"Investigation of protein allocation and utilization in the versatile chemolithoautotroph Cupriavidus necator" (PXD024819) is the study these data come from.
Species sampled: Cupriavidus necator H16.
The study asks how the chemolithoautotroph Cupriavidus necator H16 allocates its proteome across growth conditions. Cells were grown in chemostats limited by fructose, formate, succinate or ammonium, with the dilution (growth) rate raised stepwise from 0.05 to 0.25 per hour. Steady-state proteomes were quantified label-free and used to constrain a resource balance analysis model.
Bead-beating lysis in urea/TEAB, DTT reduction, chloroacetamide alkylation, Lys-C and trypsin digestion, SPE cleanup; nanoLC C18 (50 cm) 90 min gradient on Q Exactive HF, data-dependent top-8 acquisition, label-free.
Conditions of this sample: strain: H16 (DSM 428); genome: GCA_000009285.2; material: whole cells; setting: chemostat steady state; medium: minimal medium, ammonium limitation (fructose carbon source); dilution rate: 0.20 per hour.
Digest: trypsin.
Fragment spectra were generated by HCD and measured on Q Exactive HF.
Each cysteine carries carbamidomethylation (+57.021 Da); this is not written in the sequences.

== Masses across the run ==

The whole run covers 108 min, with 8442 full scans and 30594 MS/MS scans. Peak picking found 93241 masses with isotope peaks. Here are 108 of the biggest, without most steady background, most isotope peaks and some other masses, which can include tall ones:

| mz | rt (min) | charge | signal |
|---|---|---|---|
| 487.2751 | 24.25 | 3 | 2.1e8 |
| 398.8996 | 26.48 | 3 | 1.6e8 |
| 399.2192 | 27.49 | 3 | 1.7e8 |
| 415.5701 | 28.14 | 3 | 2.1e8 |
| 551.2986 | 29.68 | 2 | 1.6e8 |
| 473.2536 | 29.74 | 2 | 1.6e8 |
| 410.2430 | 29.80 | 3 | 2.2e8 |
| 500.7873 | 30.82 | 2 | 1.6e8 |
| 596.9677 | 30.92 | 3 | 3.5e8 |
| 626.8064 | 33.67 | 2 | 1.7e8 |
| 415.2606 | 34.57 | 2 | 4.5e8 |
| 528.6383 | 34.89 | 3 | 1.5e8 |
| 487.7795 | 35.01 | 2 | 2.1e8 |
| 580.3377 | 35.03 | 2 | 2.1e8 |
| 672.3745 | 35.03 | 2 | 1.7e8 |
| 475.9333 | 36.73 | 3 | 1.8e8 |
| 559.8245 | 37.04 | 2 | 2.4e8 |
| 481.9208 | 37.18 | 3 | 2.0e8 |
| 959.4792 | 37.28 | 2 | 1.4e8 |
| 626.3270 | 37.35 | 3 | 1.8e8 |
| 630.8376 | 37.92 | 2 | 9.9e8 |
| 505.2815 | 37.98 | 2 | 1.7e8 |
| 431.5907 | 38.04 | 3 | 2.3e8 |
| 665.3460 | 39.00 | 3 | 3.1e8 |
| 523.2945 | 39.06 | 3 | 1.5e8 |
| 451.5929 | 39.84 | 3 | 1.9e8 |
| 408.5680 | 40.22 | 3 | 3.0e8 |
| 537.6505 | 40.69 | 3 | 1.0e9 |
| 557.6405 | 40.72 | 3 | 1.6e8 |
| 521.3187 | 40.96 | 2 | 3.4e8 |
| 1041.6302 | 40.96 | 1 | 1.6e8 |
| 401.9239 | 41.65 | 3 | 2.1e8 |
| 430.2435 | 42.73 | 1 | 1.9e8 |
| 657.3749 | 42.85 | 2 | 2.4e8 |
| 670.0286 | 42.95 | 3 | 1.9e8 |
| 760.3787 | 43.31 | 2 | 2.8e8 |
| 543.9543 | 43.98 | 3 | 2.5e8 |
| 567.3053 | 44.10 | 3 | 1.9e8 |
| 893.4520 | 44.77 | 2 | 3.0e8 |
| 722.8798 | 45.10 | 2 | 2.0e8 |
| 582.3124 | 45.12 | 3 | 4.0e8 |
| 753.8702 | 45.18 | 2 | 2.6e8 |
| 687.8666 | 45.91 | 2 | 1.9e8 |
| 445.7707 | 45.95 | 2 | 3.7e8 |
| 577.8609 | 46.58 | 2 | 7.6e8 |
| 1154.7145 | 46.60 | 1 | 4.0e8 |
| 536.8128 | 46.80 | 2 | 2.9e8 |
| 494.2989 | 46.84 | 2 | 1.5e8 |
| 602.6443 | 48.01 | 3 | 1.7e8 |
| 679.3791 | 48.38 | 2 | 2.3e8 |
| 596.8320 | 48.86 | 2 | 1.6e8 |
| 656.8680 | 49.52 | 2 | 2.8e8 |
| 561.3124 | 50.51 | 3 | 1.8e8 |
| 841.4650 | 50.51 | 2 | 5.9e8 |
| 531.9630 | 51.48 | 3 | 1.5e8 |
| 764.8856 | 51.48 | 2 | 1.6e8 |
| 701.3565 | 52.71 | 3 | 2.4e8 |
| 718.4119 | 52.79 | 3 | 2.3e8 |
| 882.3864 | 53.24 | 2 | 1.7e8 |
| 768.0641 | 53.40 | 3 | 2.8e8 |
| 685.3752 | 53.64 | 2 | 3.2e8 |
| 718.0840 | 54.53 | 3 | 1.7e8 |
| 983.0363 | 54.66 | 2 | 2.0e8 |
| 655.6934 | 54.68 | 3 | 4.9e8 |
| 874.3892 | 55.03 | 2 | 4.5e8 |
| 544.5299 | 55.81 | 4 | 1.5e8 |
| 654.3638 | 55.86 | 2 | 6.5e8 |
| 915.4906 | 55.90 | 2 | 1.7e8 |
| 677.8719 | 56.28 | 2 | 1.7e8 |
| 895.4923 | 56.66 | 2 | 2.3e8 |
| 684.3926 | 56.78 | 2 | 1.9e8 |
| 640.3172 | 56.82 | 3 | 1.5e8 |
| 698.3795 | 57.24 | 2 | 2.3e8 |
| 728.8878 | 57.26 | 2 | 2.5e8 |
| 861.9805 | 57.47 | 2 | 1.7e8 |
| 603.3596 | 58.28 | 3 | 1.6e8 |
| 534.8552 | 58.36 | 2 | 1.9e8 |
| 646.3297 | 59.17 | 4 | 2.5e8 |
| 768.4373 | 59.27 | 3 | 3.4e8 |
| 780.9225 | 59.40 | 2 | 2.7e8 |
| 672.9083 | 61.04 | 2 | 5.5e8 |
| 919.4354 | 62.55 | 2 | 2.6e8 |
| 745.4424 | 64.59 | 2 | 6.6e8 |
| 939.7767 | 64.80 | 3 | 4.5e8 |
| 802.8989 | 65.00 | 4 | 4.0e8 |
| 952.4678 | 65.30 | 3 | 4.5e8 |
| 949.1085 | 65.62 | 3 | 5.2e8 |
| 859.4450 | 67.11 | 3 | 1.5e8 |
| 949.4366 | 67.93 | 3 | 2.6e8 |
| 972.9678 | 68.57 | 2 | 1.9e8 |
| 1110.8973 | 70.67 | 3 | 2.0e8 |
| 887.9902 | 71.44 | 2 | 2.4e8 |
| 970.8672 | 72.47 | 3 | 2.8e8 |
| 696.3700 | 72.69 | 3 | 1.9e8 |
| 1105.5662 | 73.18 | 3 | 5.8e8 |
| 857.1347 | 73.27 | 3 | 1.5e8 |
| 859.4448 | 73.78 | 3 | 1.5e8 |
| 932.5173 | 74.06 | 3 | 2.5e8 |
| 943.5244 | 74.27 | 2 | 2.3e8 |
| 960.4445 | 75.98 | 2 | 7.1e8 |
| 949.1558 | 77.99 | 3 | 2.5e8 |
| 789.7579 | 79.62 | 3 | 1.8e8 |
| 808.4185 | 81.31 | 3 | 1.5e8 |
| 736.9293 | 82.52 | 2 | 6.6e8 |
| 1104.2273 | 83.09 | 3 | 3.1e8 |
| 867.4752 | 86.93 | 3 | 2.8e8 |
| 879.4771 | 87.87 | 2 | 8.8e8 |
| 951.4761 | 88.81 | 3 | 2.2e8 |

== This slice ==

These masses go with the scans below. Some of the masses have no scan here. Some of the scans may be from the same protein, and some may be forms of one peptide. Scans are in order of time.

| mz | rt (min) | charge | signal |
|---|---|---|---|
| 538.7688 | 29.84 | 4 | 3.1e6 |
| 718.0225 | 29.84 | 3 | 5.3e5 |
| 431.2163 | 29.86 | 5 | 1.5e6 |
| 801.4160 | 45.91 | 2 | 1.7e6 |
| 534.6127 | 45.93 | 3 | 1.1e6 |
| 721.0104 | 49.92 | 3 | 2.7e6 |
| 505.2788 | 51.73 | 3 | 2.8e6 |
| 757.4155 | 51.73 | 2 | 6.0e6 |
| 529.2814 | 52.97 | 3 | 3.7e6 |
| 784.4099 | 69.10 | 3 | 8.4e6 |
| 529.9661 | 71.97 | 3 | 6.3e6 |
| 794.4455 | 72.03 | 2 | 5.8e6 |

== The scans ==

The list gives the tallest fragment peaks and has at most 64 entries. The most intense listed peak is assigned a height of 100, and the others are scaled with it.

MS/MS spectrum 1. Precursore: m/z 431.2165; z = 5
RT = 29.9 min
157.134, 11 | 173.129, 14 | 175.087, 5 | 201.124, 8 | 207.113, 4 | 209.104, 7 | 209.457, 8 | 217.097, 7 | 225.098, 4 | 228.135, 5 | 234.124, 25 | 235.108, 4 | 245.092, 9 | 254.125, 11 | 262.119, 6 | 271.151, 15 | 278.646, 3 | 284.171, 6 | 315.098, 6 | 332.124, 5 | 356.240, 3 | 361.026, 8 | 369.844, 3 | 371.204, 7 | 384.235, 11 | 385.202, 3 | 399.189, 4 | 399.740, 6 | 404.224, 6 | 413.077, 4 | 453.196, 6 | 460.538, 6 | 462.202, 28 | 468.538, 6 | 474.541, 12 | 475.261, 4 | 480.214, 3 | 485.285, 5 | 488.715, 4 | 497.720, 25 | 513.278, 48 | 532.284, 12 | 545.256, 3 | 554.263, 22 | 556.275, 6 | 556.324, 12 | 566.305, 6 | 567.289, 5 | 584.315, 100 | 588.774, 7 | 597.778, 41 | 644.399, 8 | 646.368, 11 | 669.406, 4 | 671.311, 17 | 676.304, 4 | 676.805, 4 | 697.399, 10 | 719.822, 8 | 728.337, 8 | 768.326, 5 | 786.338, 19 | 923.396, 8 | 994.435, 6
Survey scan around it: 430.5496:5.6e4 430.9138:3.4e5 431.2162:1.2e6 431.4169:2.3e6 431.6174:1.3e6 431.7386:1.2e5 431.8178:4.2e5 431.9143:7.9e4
Best match: NRIEAINFSLAHDDGQSHK 0.99
From: Putative phosphoenolpyruvate synthase regulatory protein (H16_A2039, Q0KA32)
Ions assigned:
157.134, 11 ? | 173.129, 14 internal-SL-CO | 175.087, 5 ? | 201.124, 8 internal-SL | 207.113, 4 internal-FS-CO | 209.104, 7 internal-AH | 209.457, 8 ? | 217.097, 7 internal-FS-H2O | 225.098, 4 internal-SH | 228.135, 5 internal-IN | 234.124, 25 internal-NF-CO | 235.108, 4 internal-FS | 245.092, 9 ? | 254.125, 11 b2-NH3 | 262.119, 6 internal-NF | 271.151, 15 b2 | 278.646, 3 y5++ | 284.171, 6 y2 | 315.098, 6 ? | 332.124, 5 ? | 356.240, 3 a3 | 361.026, 8 ? | 369.844, 3 y10+++ | 371.204, 7 y3 | 384.235, 11 b3 | 385.202, 3 ? | 399.189, 4 ? | 399.740, 6 ? | 404.224, 6 ? | 413.077, 4 ? | 453.196, 6 y8-H2O++ | 460.538, 6 ? | 462.202, 28 y8++ | 468.538, 6 ? | 474.541, 12 ? | 475.261, 4 ? | 480.214, 3 ? | 485.285, 5 a4 | 488.715, 4 y9-H2O++ | 497.720, 25 y9++ | 513.278, 48 b4 | 532.284, 12 ? | 545.256, 3 y10-H2O++ | 554.263, 22 y10++ | 556.275, 6 ? | 556.324, 12 a5 | 566.305, 6 b5-H2O | 567.289, 5 b5-NH3 | 584.315, 100 b5 | 588.774, 7 y11-H2O++ | 597.778, 41 y11++ | 644.399, 8 ? | 646.368, 11 ? | 669.406, 4 a6 | 671.311, 17 y6 | 676.304, 4 ? | 676.805, 4 ? | 697.399, 10 b6 | 719.822, 8 y13-NH3++ | 728.337, 8 y13++ | 768.326, 5 y7-H2O | 786.338, 19 y7 | 923.396, 8 y8 | 994.435, 6 y9

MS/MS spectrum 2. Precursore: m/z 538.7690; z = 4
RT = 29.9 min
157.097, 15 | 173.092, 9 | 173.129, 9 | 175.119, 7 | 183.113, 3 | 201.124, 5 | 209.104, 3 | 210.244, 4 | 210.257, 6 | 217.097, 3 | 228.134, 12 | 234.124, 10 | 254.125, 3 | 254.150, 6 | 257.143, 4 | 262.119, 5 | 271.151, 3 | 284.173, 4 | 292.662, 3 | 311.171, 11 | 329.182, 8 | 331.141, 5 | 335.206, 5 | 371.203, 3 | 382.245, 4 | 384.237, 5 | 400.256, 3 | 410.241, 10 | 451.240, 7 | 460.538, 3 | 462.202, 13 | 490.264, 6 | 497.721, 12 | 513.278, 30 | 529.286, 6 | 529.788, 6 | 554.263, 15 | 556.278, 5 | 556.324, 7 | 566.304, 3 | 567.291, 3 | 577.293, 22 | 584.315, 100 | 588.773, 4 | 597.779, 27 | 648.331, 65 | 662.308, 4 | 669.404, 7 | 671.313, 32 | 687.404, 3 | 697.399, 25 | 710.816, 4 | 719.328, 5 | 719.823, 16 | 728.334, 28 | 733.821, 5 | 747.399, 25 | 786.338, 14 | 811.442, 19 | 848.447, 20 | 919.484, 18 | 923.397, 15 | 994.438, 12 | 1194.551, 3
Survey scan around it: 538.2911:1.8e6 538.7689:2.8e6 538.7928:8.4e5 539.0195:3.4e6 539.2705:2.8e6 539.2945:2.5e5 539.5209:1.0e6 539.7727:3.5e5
The same neutral mass as scan 1, at another charge and at about the same time. The peaks in common include scan 1's y7, y8, y8++, y9, y9++, y10++, y11++ and y13++.
Best match: NRIEAINFSLAHDDGQSHK 0.99
From: Putative phosphoenolpyruvate synthase regulatory protein (H16_A2039, Q0KA32)
Ions assigned:
157.097, 15 ? | 173.092, 9 ? | 173.129, 9 internal-SL-CO | 175.119, 7 ? | 183.113, 3 internal-SL-H2O | 201.124, 5 internal-SL | 209.104, 3 internal-AH | 210.244, 4 ? | 210.257, 6 ? | 217.097, 3 ? | 228.134, 12 ? | 234.124, 10 internal-NF-CO | 254.125, 3 b2-NH3 | 254.150, 6 ? | 257.143, 4 b4++ | 262.119, 5 internal-NF | 271.151, 3 b2 | 284.173, 4 y2 | 292.662, 3 b5++ | 311.171, 11 ? | 329.182, 8 ? | 331.141, 5 ? | 335.206, 5 ? | 371.203, 3 y3 | 382.245, 4 ? | 384.237, 5 b3 | 400.256, 3 ? | 410.241, 10 ? | 451.240, 7 ? | 460.538, 3 ? | 462.202, 13 y8++ | 490.264, 6 ? | 497.721, 12 y9++ | 513.278, 30 b4 | 529.286, 6 ? | 529.788, 6 ? | 554.263, 15 y10++ | 556.278, 5 y5 | 556.324, 7 a5 | 566.304, 3 b5-H2O | 567.291, 3 b5-NH3 | 577.293, 22 ? | 584.315, 100 b5 | 588.773, 4 y11-H2O++ | 597.779, 27 y11++ | 648.331, 65 ? | 662.308, 4 y12-H2O++ | 669.404, 7 a6 | 671.313, 32 y6 | 687.404, 3 ? | 697.399, 25 b6 | 710.816, 4 ? | 719.328, 5 y13-H2O++ | 719.823, 16 y13-NH3++ | 728.334, 28 y13++ | 733.821, 5 ? | 747.399, 25 ? | 786.338, 14 y7 | 811.442, 19 b7 | 848.447, 20 ? | 919.484, 18 ? | 923.397, 15 y8 | 994.438, 12 y9 | 1194.551, 3 y11
Probably co-isolated: GVATVASSLDR, charge 2, m/z 538.29; its peaks: b2 157.10, y1 175.12, b3 228.13, b4 329.18, y4 490.26, y5 577.29, y6 648.33, y7 747.40, y8 848.45, y9 919.48

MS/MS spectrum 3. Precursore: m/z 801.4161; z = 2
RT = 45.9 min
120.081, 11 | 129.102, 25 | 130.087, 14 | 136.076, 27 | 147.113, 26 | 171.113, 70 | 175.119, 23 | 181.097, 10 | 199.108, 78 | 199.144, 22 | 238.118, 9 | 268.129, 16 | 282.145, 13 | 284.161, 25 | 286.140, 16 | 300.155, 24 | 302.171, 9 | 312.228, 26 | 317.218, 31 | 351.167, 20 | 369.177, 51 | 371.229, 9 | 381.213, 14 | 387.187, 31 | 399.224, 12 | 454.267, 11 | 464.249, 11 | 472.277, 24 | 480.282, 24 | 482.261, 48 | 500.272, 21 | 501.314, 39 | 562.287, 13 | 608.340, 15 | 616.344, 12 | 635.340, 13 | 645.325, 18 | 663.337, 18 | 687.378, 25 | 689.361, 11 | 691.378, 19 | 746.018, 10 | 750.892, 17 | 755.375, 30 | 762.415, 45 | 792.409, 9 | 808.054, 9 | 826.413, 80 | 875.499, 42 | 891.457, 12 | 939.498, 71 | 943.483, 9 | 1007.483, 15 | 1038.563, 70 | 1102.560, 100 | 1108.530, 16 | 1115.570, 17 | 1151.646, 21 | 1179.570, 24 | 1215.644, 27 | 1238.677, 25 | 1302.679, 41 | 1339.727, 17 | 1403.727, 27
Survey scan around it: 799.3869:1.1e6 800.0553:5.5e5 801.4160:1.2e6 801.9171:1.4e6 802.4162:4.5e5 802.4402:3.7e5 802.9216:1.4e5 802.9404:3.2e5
Best match: TPTSLYLAM[Oxidation]QYGLK 0.99
From: Putative phosphoenolpyruvate synthase regulatory protein (H16_A2039, Q0KA32)
Ions assigned:
120.081, 11 ? | 129.102, 25 y1-H2O | 130.087, 14 y1-NH3 | 136.076, 27 immonium Y | 147.113, 26 y1 | 171.113, 70 a2 | 175.119, 23 ? | 181.097, 10 b2-H2O | 199.108, 78 b2 | 199.144, 22 ? | 238.118, 9 ? | 268.129, 16 internal-PTS-H2O | 282.145, 13 b3-H2O | 284.161, 25 internal-TSL-H2O | 286.140, 16 internal-PTS | 300.155, 24 b3 | 302.171, 9 internal-TSL | 312.228, 26 ? | 317.218, 31 y3 | 351.167, 20 ? | 369.177, 51 b4-H2O | 371.229, 9 ? | 381.213, 14 ? | 387.187, 31 b4 | 399.224, 12 internal-PTSL | 454.267, 11 ? | 464.249, 11 ? | 472.277, 24 a5 | 480.282, 24 y4 | 482.261, 48 b5-H2O | 500.272, 21 b5 | 501.314, 39 ? | 562.287, 13 internal-PTSLY | 608.340, 15 y5 | 616.344, 12 ? | 635.340, 13 a6 | 645.325, 18 b6-H2O | 663.337, 18 b6 | 687.378, 25 ? | 689.361, 11 ? | 691.378, 19 y6-CH4SO | 746.018, 10 ? | 750.892, 17 y13++ | 755.375, 30 y6 | 762.415, 45 y7-CH4SO | 792.409, 9 precursor-H2O++ | 808.054, 9 ? | 826.413, 80 y7 | 875.499, 42 y8-CH4SO | 891.457, 12 ? | 939.498, 71 y8 | 943.483, 9 ? | 1007.483, 15 ? | 1038.563, 70 y9-CH4SO | 1102.560, 100 y9 | 1108.530, 16 ? | 1115.570, 17 ? | 1151.646, 21 y10-CH4SO | 1179.570, 24 ? | 1215.644, 27 y10 | 1238.677, 25 y11-CH4SO | 1302.679, 41 y11 | 1339.727, 17 y12-CH4SO | 1403.727, 27 y12

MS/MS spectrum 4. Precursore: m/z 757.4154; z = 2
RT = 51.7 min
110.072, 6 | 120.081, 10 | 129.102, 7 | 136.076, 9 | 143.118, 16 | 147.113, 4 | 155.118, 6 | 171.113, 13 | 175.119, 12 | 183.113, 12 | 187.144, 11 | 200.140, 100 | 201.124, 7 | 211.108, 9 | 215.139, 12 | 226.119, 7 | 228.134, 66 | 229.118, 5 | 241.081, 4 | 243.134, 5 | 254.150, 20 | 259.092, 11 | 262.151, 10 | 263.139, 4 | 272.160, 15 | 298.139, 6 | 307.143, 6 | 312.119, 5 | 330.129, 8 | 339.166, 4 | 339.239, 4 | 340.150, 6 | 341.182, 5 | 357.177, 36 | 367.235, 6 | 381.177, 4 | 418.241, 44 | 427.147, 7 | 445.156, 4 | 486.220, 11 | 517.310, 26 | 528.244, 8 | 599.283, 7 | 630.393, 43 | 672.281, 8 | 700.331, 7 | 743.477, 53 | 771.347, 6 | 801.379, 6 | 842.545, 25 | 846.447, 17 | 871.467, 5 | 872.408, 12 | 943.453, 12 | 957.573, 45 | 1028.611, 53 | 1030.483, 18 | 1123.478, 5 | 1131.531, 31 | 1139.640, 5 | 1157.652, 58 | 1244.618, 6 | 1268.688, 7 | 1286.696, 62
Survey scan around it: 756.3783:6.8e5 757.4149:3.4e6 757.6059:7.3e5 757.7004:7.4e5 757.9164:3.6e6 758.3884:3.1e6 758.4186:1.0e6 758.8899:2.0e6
Best match: NLEEADVILVGVSR 0.99
From: Putative phosphoenolpyruvate synthase regulatory protein (H16_A2039, Q0KA32)
Ions assigned:
110.072, 6 ? | 120.081, 10 ? | 129.102, 7 ? | 136.076, 9 ? | 143.118, 16 ? | 147.113, 4 ? | 155.118, 6 ? | 171.113, 13 ? | 175.119, 12 y1 | 183.113, 12 ? | 187.144, 11 ? | 200.140, 100 a2 | 201.124, 7 ? | 211.108, 9 b2-NH3 | 215.139, 12 internal-LE-CO | 226.119, 7 ? | 228.134, 66 b2 | 229.118, 5 ? | 241.081, 4 internal-EE-H2O | 243.134, 5 internal-LE | 254.150, 20 ? | 259.092, 11 internal-EE | 262.151, 10 y2 | 263.139, 4 ? | 272.160, 15 ? | 298.139, 6 ? | 307.143, 6 ? | 312.119, 5 internal-EEA-H2O | 330.129, 8 internal-EEA | 339.166, 4 b3-H2O | 339.239, 4 ? | 340.150, 6 b3-NH3 | 341.182, 5 ? | 357.177, 36 b3 | 367.235, 6 ? | 381.177, 4 ? | 418.241, 44 y4 | 427.147, 7 ? | 445.156, 4 internal-EEAD | 486.220, 11 b4 | 517.310, 26 y5 | 528.244, 8 ? | 599.283, 7 ? | 630.393, 43 y6 | 672.281, 8 b6 | 700.331, 7 ? | 743.477, 53 y7 | 771.347, 6 b7 | 801.379, 6 ? | 842.545, 25 y8 | 846.447, 17 ? | 871.467, 5 ? | 872.408, 12 ? | 943.453, 12 ? | 957.573, 45 y9 | 1028.611, 53 y10 | 1030.483, 18 ? | 1123.478, 5 ? | 1131.531, 31 ? | 1139.640, 5 y11-H2O | 1157.652, 58 y11 | 1244.618, 6 ? | 1268.688, 7 y12-H2O | 1286.696, 62 y12

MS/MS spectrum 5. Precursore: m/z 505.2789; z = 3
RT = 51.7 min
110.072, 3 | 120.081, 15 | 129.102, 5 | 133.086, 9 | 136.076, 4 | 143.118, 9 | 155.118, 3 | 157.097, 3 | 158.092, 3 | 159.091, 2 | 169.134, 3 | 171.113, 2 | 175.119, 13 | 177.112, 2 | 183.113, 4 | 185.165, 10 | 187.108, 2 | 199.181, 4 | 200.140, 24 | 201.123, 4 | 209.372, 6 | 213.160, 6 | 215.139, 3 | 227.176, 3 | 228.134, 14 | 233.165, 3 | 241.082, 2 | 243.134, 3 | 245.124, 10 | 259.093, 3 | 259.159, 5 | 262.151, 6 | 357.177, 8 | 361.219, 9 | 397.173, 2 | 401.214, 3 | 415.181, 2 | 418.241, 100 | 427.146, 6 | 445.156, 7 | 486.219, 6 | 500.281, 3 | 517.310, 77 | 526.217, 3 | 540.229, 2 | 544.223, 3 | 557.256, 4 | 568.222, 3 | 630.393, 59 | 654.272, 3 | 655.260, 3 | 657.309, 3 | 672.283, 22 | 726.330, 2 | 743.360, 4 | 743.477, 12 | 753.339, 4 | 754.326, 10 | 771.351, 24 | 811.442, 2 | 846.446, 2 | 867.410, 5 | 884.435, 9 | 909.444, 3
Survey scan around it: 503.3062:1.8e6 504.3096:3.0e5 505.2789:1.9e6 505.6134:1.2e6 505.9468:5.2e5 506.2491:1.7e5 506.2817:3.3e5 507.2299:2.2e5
The same neutral mass as scan 4, at another charge and at about the same time. Recurring here: scan 4's b6, b7, y1, y2, y4, y5, y6 and y7.
Best match: NLEEADVILVGVSR 0.99
From: Putative phosphoenolpyruvate synthase regulatory protein (H16_A2039, Q0KA32)
Ions assigned:
110.072, 3 ? | 120.081, 15 ? | 129.102, 5 internal-VG-CO | 133.086, 9 ? | 136.076, 4 ? | 143.118, 9 ? | 155.118, 3 ? | 157.097, 3 internal-VG | 158.092, 3 y1-NH3 | 159.091, 2 ? | 169.134, 3 ? | 171.113, 2 ? | 175.119, 13 y1 | 177.112, 2 ? | 183.113, 4 ? | 185.165, 10 internal-VI-CO | 187.108, 2 internal-VS | 199.181, 4 internal-IL-CO | 200.140, 24 a2 | 201.123, 4 ? | 209.372, 6 ? | 213.160, 6 internal-VI | 215.139, 3 internal-LE-CO | 227.176, 3 internal-IL | 228.134, 14 b2 | 233.165, 3 ? | 241.082, 2 internal-EE-H2O | 243.134, 3 internal-LE | 245.124, 10 y2-NH3 | 259.093, 3 internal-EE | 259.159, 5 y5++ | 262.151, 6 y2 | 357.177, 8 b3 | 361.219, 9 y3 | 397.173, 2 ? | 401.214, 3 y4-NH3 | 415.181, 2 internal-EADV | 418.241, 100 y4 | 427.146, 6 ? | 445.156, 7 internal-EEAD | 486.219, 6 b4 | 500.281, 3 y5-NH3 | 517.310, 77 y5 | 526.217, 3 ? | 540.229, 2 b5-NH3 | 544.223, 3 ? | 557.256, 4 b5 | 568.222, 3 ? | 630.393, 59 y6 | 654.272, 3 b6-H2O | 655.260, 3 b6-NH3 | 657.309, 3 ? | 672.283, 22 b6 | 726.330, 2 ? | 743.360, 4 a7 | 743.477, 12 y7 | 753.339, 4 b7-H2O | 754.326, 10 b7-NH3 | 771.351, 24 b7 | 811.442, 2 ? | 846.446, 2 ? | 867.410, 5 b8-NH3 | 884.435, 9 b8 | 909.444, 3 ?

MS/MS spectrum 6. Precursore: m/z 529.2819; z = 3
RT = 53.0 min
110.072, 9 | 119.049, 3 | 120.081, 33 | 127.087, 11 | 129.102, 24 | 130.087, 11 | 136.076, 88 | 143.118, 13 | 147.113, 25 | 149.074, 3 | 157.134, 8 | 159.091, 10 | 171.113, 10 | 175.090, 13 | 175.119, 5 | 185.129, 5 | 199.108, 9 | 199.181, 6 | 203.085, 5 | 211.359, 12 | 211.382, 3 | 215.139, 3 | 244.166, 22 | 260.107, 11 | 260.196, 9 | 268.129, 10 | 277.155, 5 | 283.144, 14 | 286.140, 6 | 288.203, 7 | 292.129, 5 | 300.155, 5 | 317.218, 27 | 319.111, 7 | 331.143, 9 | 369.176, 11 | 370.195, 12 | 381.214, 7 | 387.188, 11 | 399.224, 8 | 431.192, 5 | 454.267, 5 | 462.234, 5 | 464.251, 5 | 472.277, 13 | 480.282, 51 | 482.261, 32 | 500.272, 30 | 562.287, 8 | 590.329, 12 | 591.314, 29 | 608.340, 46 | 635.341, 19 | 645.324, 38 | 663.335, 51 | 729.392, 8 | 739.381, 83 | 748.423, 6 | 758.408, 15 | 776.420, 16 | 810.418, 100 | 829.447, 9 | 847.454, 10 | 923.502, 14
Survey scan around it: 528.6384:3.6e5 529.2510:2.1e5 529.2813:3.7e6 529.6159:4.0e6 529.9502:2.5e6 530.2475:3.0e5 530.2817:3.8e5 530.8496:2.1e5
Compared with scan 3, this peptide measures about 15.99 Da lighter. Recurring here: that scan's b3, b4, b5, b6, y1, y3, y4 and y5. Shifted by that mass: scan 3's y6 to 739.38, y7 to 810.42, y8 to 923.50.
Best match: TPTSLYLAMQYGLK 0.99
From: Putative phosphoenolpyruvate synthase regulatory protein (H16_A2039, Q0KA32)
Ions assigned:
110.072, 9 ? | 119.049, 3 ? | 120.081, 33 ? | 127.087, 11 ? | 129.102, 24 y1-H2O | 130.087, 11 y1-NH3 | 136.076, 88 immonium Y | 143.118, 13 ? | 147.113, 25 y1 | 149.074, 3 ? | 157.134, 8 internal-LA-CO | 159.091, 10 ? | 171.113, 10 a2 | 175.090, 13 internal-AM-CO | 175.119, 5 ? | 185.129, 5 internal-LA | 199.108, 9 b2 | 199.181, 6 ? | 203.085, 5 internal-AM | 211.359, 12 ? | 211.382, 3 ? | 215.139, 3 ? | 244.166, 22 ? | 260.107, 11 internal-MQ | 260.196, 9 y2 | 268.129, 10 internal-PTS-H2O | 277.155, 5 internal-LY | 283.144, 14 ? | 286.140, 6 internal-PTS | 288.203, 7 ? | 292.129, 5 internal-QY | 300.155, 5 b3 | 317.218, 27 y3 | 319.111, 7 ? | 331.143, 9 internal-AMQ | 369.176, 11 b4-H2O | 370.195, 12 y6++ | 381.214, 7 ? | 387.188, 11 b4 | 399.224, 8 internal-PTSL | 431.192, 5 ? | 454.267, 5 ? | 462.234, 5 internal-QYGL | 464.251, 5 ? | 472.277, 13 a5 | 480.282, 51 y4 | 482.261, 32 b5-H2O | 500.272, 30 b5 | 562.287, 8 internal-PTSLY | 590.329, 12 ? | 591.314, 29 y5-NH3 | 608.340, 46 y5 | 635.341, 19 a6 | 645.324, 38 b6-H2O | 663.335, 51 b6 | 729.392, 8 ? | 739.381, 83 y6 | 748.423, 6 a7 | 758.408, 15 b7-H2O | 776.420, 16 b7 | 810.418, 100 y7 | 829.447, 9 b8-H2O | 847.454, 10 b8 | 923.502, 14 y8

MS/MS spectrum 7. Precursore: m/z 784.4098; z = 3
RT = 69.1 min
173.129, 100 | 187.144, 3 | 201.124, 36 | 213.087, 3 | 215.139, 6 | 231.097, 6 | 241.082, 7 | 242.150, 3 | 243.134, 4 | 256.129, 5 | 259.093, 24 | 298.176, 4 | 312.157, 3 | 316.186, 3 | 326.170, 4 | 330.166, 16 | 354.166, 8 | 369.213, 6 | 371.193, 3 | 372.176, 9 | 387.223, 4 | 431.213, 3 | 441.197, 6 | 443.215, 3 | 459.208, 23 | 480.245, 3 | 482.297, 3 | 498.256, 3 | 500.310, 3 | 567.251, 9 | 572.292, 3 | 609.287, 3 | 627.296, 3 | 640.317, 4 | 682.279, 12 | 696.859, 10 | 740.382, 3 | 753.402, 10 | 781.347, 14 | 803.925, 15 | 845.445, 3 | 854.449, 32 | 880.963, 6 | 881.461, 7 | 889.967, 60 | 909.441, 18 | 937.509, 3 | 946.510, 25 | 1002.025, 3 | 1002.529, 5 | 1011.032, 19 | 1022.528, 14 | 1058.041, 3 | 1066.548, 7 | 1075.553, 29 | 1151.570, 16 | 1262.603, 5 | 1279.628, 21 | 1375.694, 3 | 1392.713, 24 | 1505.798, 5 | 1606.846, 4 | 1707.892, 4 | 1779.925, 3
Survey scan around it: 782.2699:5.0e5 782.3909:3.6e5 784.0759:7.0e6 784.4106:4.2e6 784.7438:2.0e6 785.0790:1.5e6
Best match: SIEEIATTILQEIKVDRDNY selected as M+1 0.99
From: Putative phosphoenolpyruvate synthase regulatory protein (H16_A2039, Q0KA32)
Ions assigned:
173.129, 100 a2 | 187.144, 3 internal-TI-CO | 201.124, 36 b2 | 213.087, 3 ? | 215.139, 6 internal-TI | 231.097, 6 internal-EE-CO | 241.082, 7 internal-EE-H2O | 242.150, 3 internal-LQ | 243.134, 4 internal-IE | 256.129, 5 ? | 259.093, 24 internal-EE | 298.176, 4 internal-TTI-H2O | 312.157, 3 b3-H2O | 316.186, 3 internal-TTI | 326.170, 4 ? | 330.166, 16 b3 | 354.166, 8 internal-IEE-H2O | 369.213, 6 ? | 371.193, 3 internal-LQE | 372.176, 9 internal-IEE | 387.223, 4 internal-IATT | 431.213, 3 a4 | 441.197, 6 b4-H2O | 443.215, 3 internal-EEIA | 459.208, 23 b4 | 480.245, 3 ? | 482.297, 3 ? | 498.256, 3 ? | 500.310, 3 ? | 567.251, 9 y4 | 572.292, 3 b5 | 609.287, 3 ? | 627.296, 3 ? | 640.317, 4 y10++ | 682.279, 12 y5 | 696.859, 10 y11++ | 740.382, 3 ? | 753.402, 10 y12++ | 781.347, 14 y6 | 803.925, 15 y13++ | 845.445, 3 y14-H2O++ | 854.449, 32 y14++ | 880.963, 6 y15-H2O++ | 881.461, 7 y15-NH3++ | 889.967, 60 y15++ | 909.441, 18 y7 | 937.509, 3 y16-H2O++ | 946.510, 25 y16++ | 1002.025, 3 y17-H2O++ | 1002.529, 5 y17-H2O++ 13C | 1011.032, 19 y17++ | 1022.528, 14 y8 | 1058.041, 3 ? | 1066.548, 7 y18-H2O++ | 1075.553, 29 y18++ | 1151.570, 16 y9 | 1262.603, 5 y10-NH3 | 1279.628, 21 y10 | 1375.694, 3 y11-NH3 | 1392.713, 24 y11 | 1505.798, 5 y12 | 1606.846, 4 y13 | 1707.892, 4 y14 | 1779.925, 3 ?

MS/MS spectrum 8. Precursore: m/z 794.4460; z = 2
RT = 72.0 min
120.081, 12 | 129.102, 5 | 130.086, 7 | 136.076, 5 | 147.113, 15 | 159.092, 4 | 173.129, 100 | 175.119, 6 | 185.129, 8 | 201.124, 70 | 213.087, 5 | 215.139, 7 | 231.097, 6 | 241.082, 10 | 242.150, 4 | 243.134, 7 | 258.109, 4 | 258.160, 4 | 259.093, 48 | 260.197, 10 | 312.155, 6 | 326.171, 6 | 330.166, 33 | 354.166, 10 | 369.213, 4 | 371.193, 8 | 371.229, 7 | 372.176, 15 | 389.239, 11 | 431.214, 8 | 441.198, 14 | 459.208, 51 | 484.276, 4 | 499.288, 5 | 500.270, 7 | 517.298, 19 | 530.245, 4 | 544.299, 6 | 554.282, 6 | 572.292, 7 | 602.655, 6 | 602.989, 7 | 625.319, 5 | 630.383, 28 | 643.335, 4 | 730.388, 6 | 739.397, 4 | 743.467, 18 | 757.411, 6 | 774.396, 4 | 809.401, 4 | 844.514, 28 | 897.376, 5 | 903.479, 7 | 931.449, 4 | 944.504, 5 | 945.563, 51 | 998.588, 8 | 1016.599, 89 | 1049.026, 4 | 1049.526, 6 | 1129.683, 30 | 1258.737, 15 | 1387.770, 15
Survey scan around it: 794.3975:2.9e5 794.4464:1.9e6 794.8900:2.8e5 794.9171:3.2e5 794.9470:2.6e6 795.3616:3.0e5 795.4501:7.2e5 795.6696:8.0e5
Best match: SIEEIATTILQEIK 0.99
From: Putative phosphoenolpyruvate synthase regulatory protein (H16_A2039, Q0KA32)
Ions assigned:
120.081, 12 ? | 129.102, 5 y1-H2O | 130.086, 7 y1-NH3 | 136.076, 5 ? | 147.113, 15 y1 | 159.092, 4 ? | 173.129, 100 a2 | 175.119, 6 ? | 185.129, 8 internal-IA | 201.124, 70 b2 | 213.087, 5 ? | 215.139, 7 internal-TI | 231.097, 6 internal-EE-CO | 241.082, 10 internal-EE-H2O | 242.150, 4 internal-LQ | 243.134, 7 internal-IE | 258.109, 4 internal-QE | 258.160, 4 ? | 259.093, 48 internal-EE | 260.197, 10 y2 | 312.155, 6 b3-H2O | 326.171, 6 ? | 330.166, 33 b3 | 354.166, 10 internal-IEE-H2O | 369.213, 4 ? | 371.193, 8 internal-LQE | 371.229, 7 y3-H2O | 372.176, 15 internal-IEE | 389.239, 11 y3 | 431.214, 8 a4 | 441.198, 14 b4-H2O | 459.208, 51 b4 | 484.276, 4 internal-ILQE | 499.288, 5 y4-H2O | 500.270, 7 y4-NH3 | 517.298, 19 y4 | 530.245, 4 ? | 544.299, 6 a5 | 554.282, 6 b5-H2O | 572.292, 7 b5 | 602.655, 6 ? | 602.989, 7 ? | 625.319, 5 b6-H2O | 630.383, 28 y5 | 643.335, 4 b6 | 730.388, 6 ? | 739.397, 4 ? | 743.467, 18 y6 | 757.411, 6 ? | 774.396, 4 ? | 809.401, 4 ? | 844.514, 28 y7 | 897.376, 5 ? | 903.479, 7 ? | 931.449, 4 ? | 944.504, 5 ? | 945.563, 51 y8 | 998.588, 8 y9-H2O | 1016.599, 89 y9 | 1049.026, 4 ? | 1049.526, 6 ? | 1129.683, 30 y10 | 1258.737, 15 y11 | 1387.770, 15 y12

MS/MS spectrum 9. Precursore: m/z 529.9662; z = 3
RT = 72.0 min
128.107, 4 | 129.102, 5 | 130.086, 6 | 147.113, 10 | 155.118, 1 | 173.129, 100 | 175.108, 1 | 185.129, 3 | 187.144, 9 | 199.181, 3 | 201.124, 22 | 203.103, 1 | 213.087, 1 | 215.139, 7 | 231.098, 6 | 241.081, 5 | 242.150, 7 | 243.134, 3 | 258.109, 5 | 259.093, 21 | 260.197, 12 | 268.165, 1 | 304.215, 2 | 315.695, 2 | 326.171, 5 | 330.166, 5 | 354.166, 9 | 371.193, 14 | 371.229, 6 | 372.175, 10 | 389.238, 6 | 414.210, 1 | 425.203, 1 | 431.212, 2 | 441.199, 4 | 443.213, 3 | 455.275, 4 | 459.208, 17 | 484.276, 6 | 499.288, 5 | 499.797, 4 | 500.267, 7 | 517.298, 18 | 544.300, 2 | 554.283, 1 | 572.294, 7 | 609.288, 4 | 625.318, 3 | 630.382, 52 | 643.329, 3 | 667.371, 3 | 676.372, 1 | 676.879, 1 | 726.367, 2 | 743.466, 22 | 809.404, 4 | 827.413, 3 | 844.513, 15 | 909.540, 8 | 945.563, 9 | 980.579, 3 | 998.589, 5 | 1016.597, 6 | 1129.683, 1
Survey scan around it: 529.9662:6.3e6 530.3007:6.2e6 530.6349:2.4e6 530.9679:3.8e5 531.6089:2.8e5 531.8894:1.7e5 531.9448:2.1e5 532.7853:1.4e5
The same neutral mass as scan 8, at another charge and at about the same time. The peaks in common include scan 8's y3, y4, y5, y6, y7, y8, y9 and y10.
Best match: SIEEIATTILQEIK 0.99
From: Putative phosphoenolpyruvate synthase regulatory protein (H16_A2039, Q0KA32)
Ions assigned:
128.107, 4 ? | 129.102, 5 y1-H2O | 130.086, 6 y1-NH3 | 147.113, 10 y1 | 155.118, 1 ? | 173.129, 100 a2 | 175.108, 1 internal-TT-CO | 185.129, 3 internal-IA | 187.144, 9 internal-TI-CO | 199.181, 3 ? | 201.124, 22 b2 | 203.103, 1 internal-TT | 213.087, 1 ? | 215.139, 7 internal-TI | 231.098, 6 internal-EE-CO | 241.081, 5 internal-EE-H2O | 242.150, 7 internal-LQ | 243.134, 3 internal-IE | 258.109, 5 internal-QE | 259.093, 21 internal-EE | 260.197, 12 y2 | 268.165, 1 ? | 304.215, 2 ? | 315.695, 2 y5++ | 326.171, 5 ? | 330.166, 5 b3 | 354.166, 9 internal-IEE-H2O | 371.193, 14 internal-LQE | 371.229, 6 y3-H2O | 372.175, 10 internal-IEE | 389.238, 6 y3 | 414.210, 1 ? | 425.203, 1 ? | 431.212, 2 a4 | 441.199, 4 b4-H2O | 443.213, 3 internal-EEIA | 455.275, 4 ? | 459.208, 17 b4 | 484.276, 6 internal-ILQE | 499.288, 5 y4-H2O | 499.797, 4 y9-H2O++ | 500.267, 7 y4-NH3 | 517.298, 18 y4 | 544.300, 2 a5 | 554.283, 1 b5-H2O | 572.294, 7 b5 | 609.288, 4 ? | 625.318, 3 b6-H2O | 630.382, 52 y5 | 643.329, 3 b6 | 667.371, 3 ? | 676.372, 1 ? | 676.879, 1 ? | 726.367, 2 b7-H2O | 743.466, 22 y6 | 809.404, 4 ? | 827.413, 3 b8-H2O | 844.513, 15 y7 | 909.540, 8 ? | 945.563, 9 y8 | 980.579, 3 ? | 998.589, 5 y9-H2O | 1016.597, 6 y9 | 1129.683, 1 y10

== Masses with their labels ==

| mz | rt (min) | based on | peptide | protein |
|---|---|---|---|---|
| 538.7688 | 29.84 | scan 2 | NRIEAINFSLAHDDGQSHK | H16_A2039 |
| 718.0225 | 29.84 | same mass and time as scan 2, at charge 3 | NRIEAINFSLAHDDGQSHK | H16_A2039 |
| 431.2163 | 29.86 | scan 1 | NRIEAINFSLAHDDGQSHK | H16_A2039 |
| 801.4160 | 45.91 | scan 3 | TPTSLYLAM[Oxidation]QYGLK | H16_A2039 |
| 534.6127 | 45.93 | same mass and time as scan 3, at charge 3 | TPTSLYLAM[Oxidation]QYGLK | H16_A2039 |
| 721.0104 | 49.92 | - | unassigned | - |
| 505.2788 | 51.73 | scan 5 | NLEEADVILVGVSR | H16_A2039 |
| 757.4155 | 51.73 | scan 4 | NLEEADVILVGVSR | H16_A2039 |
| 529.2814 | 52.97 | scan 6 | TPTSLYLAMQYGLK | H16_A2039 |
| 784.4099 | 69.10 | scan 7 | SIEEIATTILQEIKVDRDNY selected as M+1 | H16_A2039 |
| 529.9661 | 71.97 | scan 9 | SIEEIATTILQEIK | H16_A2039 |
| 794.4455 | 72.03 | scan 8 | SIEEIATTILQEIK | H16_A2039 |

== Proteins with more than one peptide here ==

- Scans 1, 2, 3, 4, 5, 6, 7, 8 and 9: 5 peptides of Putative phosphoenolpyruvate synthase regulatory protein (H16_A2039, Q0KA32). These scans cover residues 118-150, 154-167 and 248-267 of its 267 residues.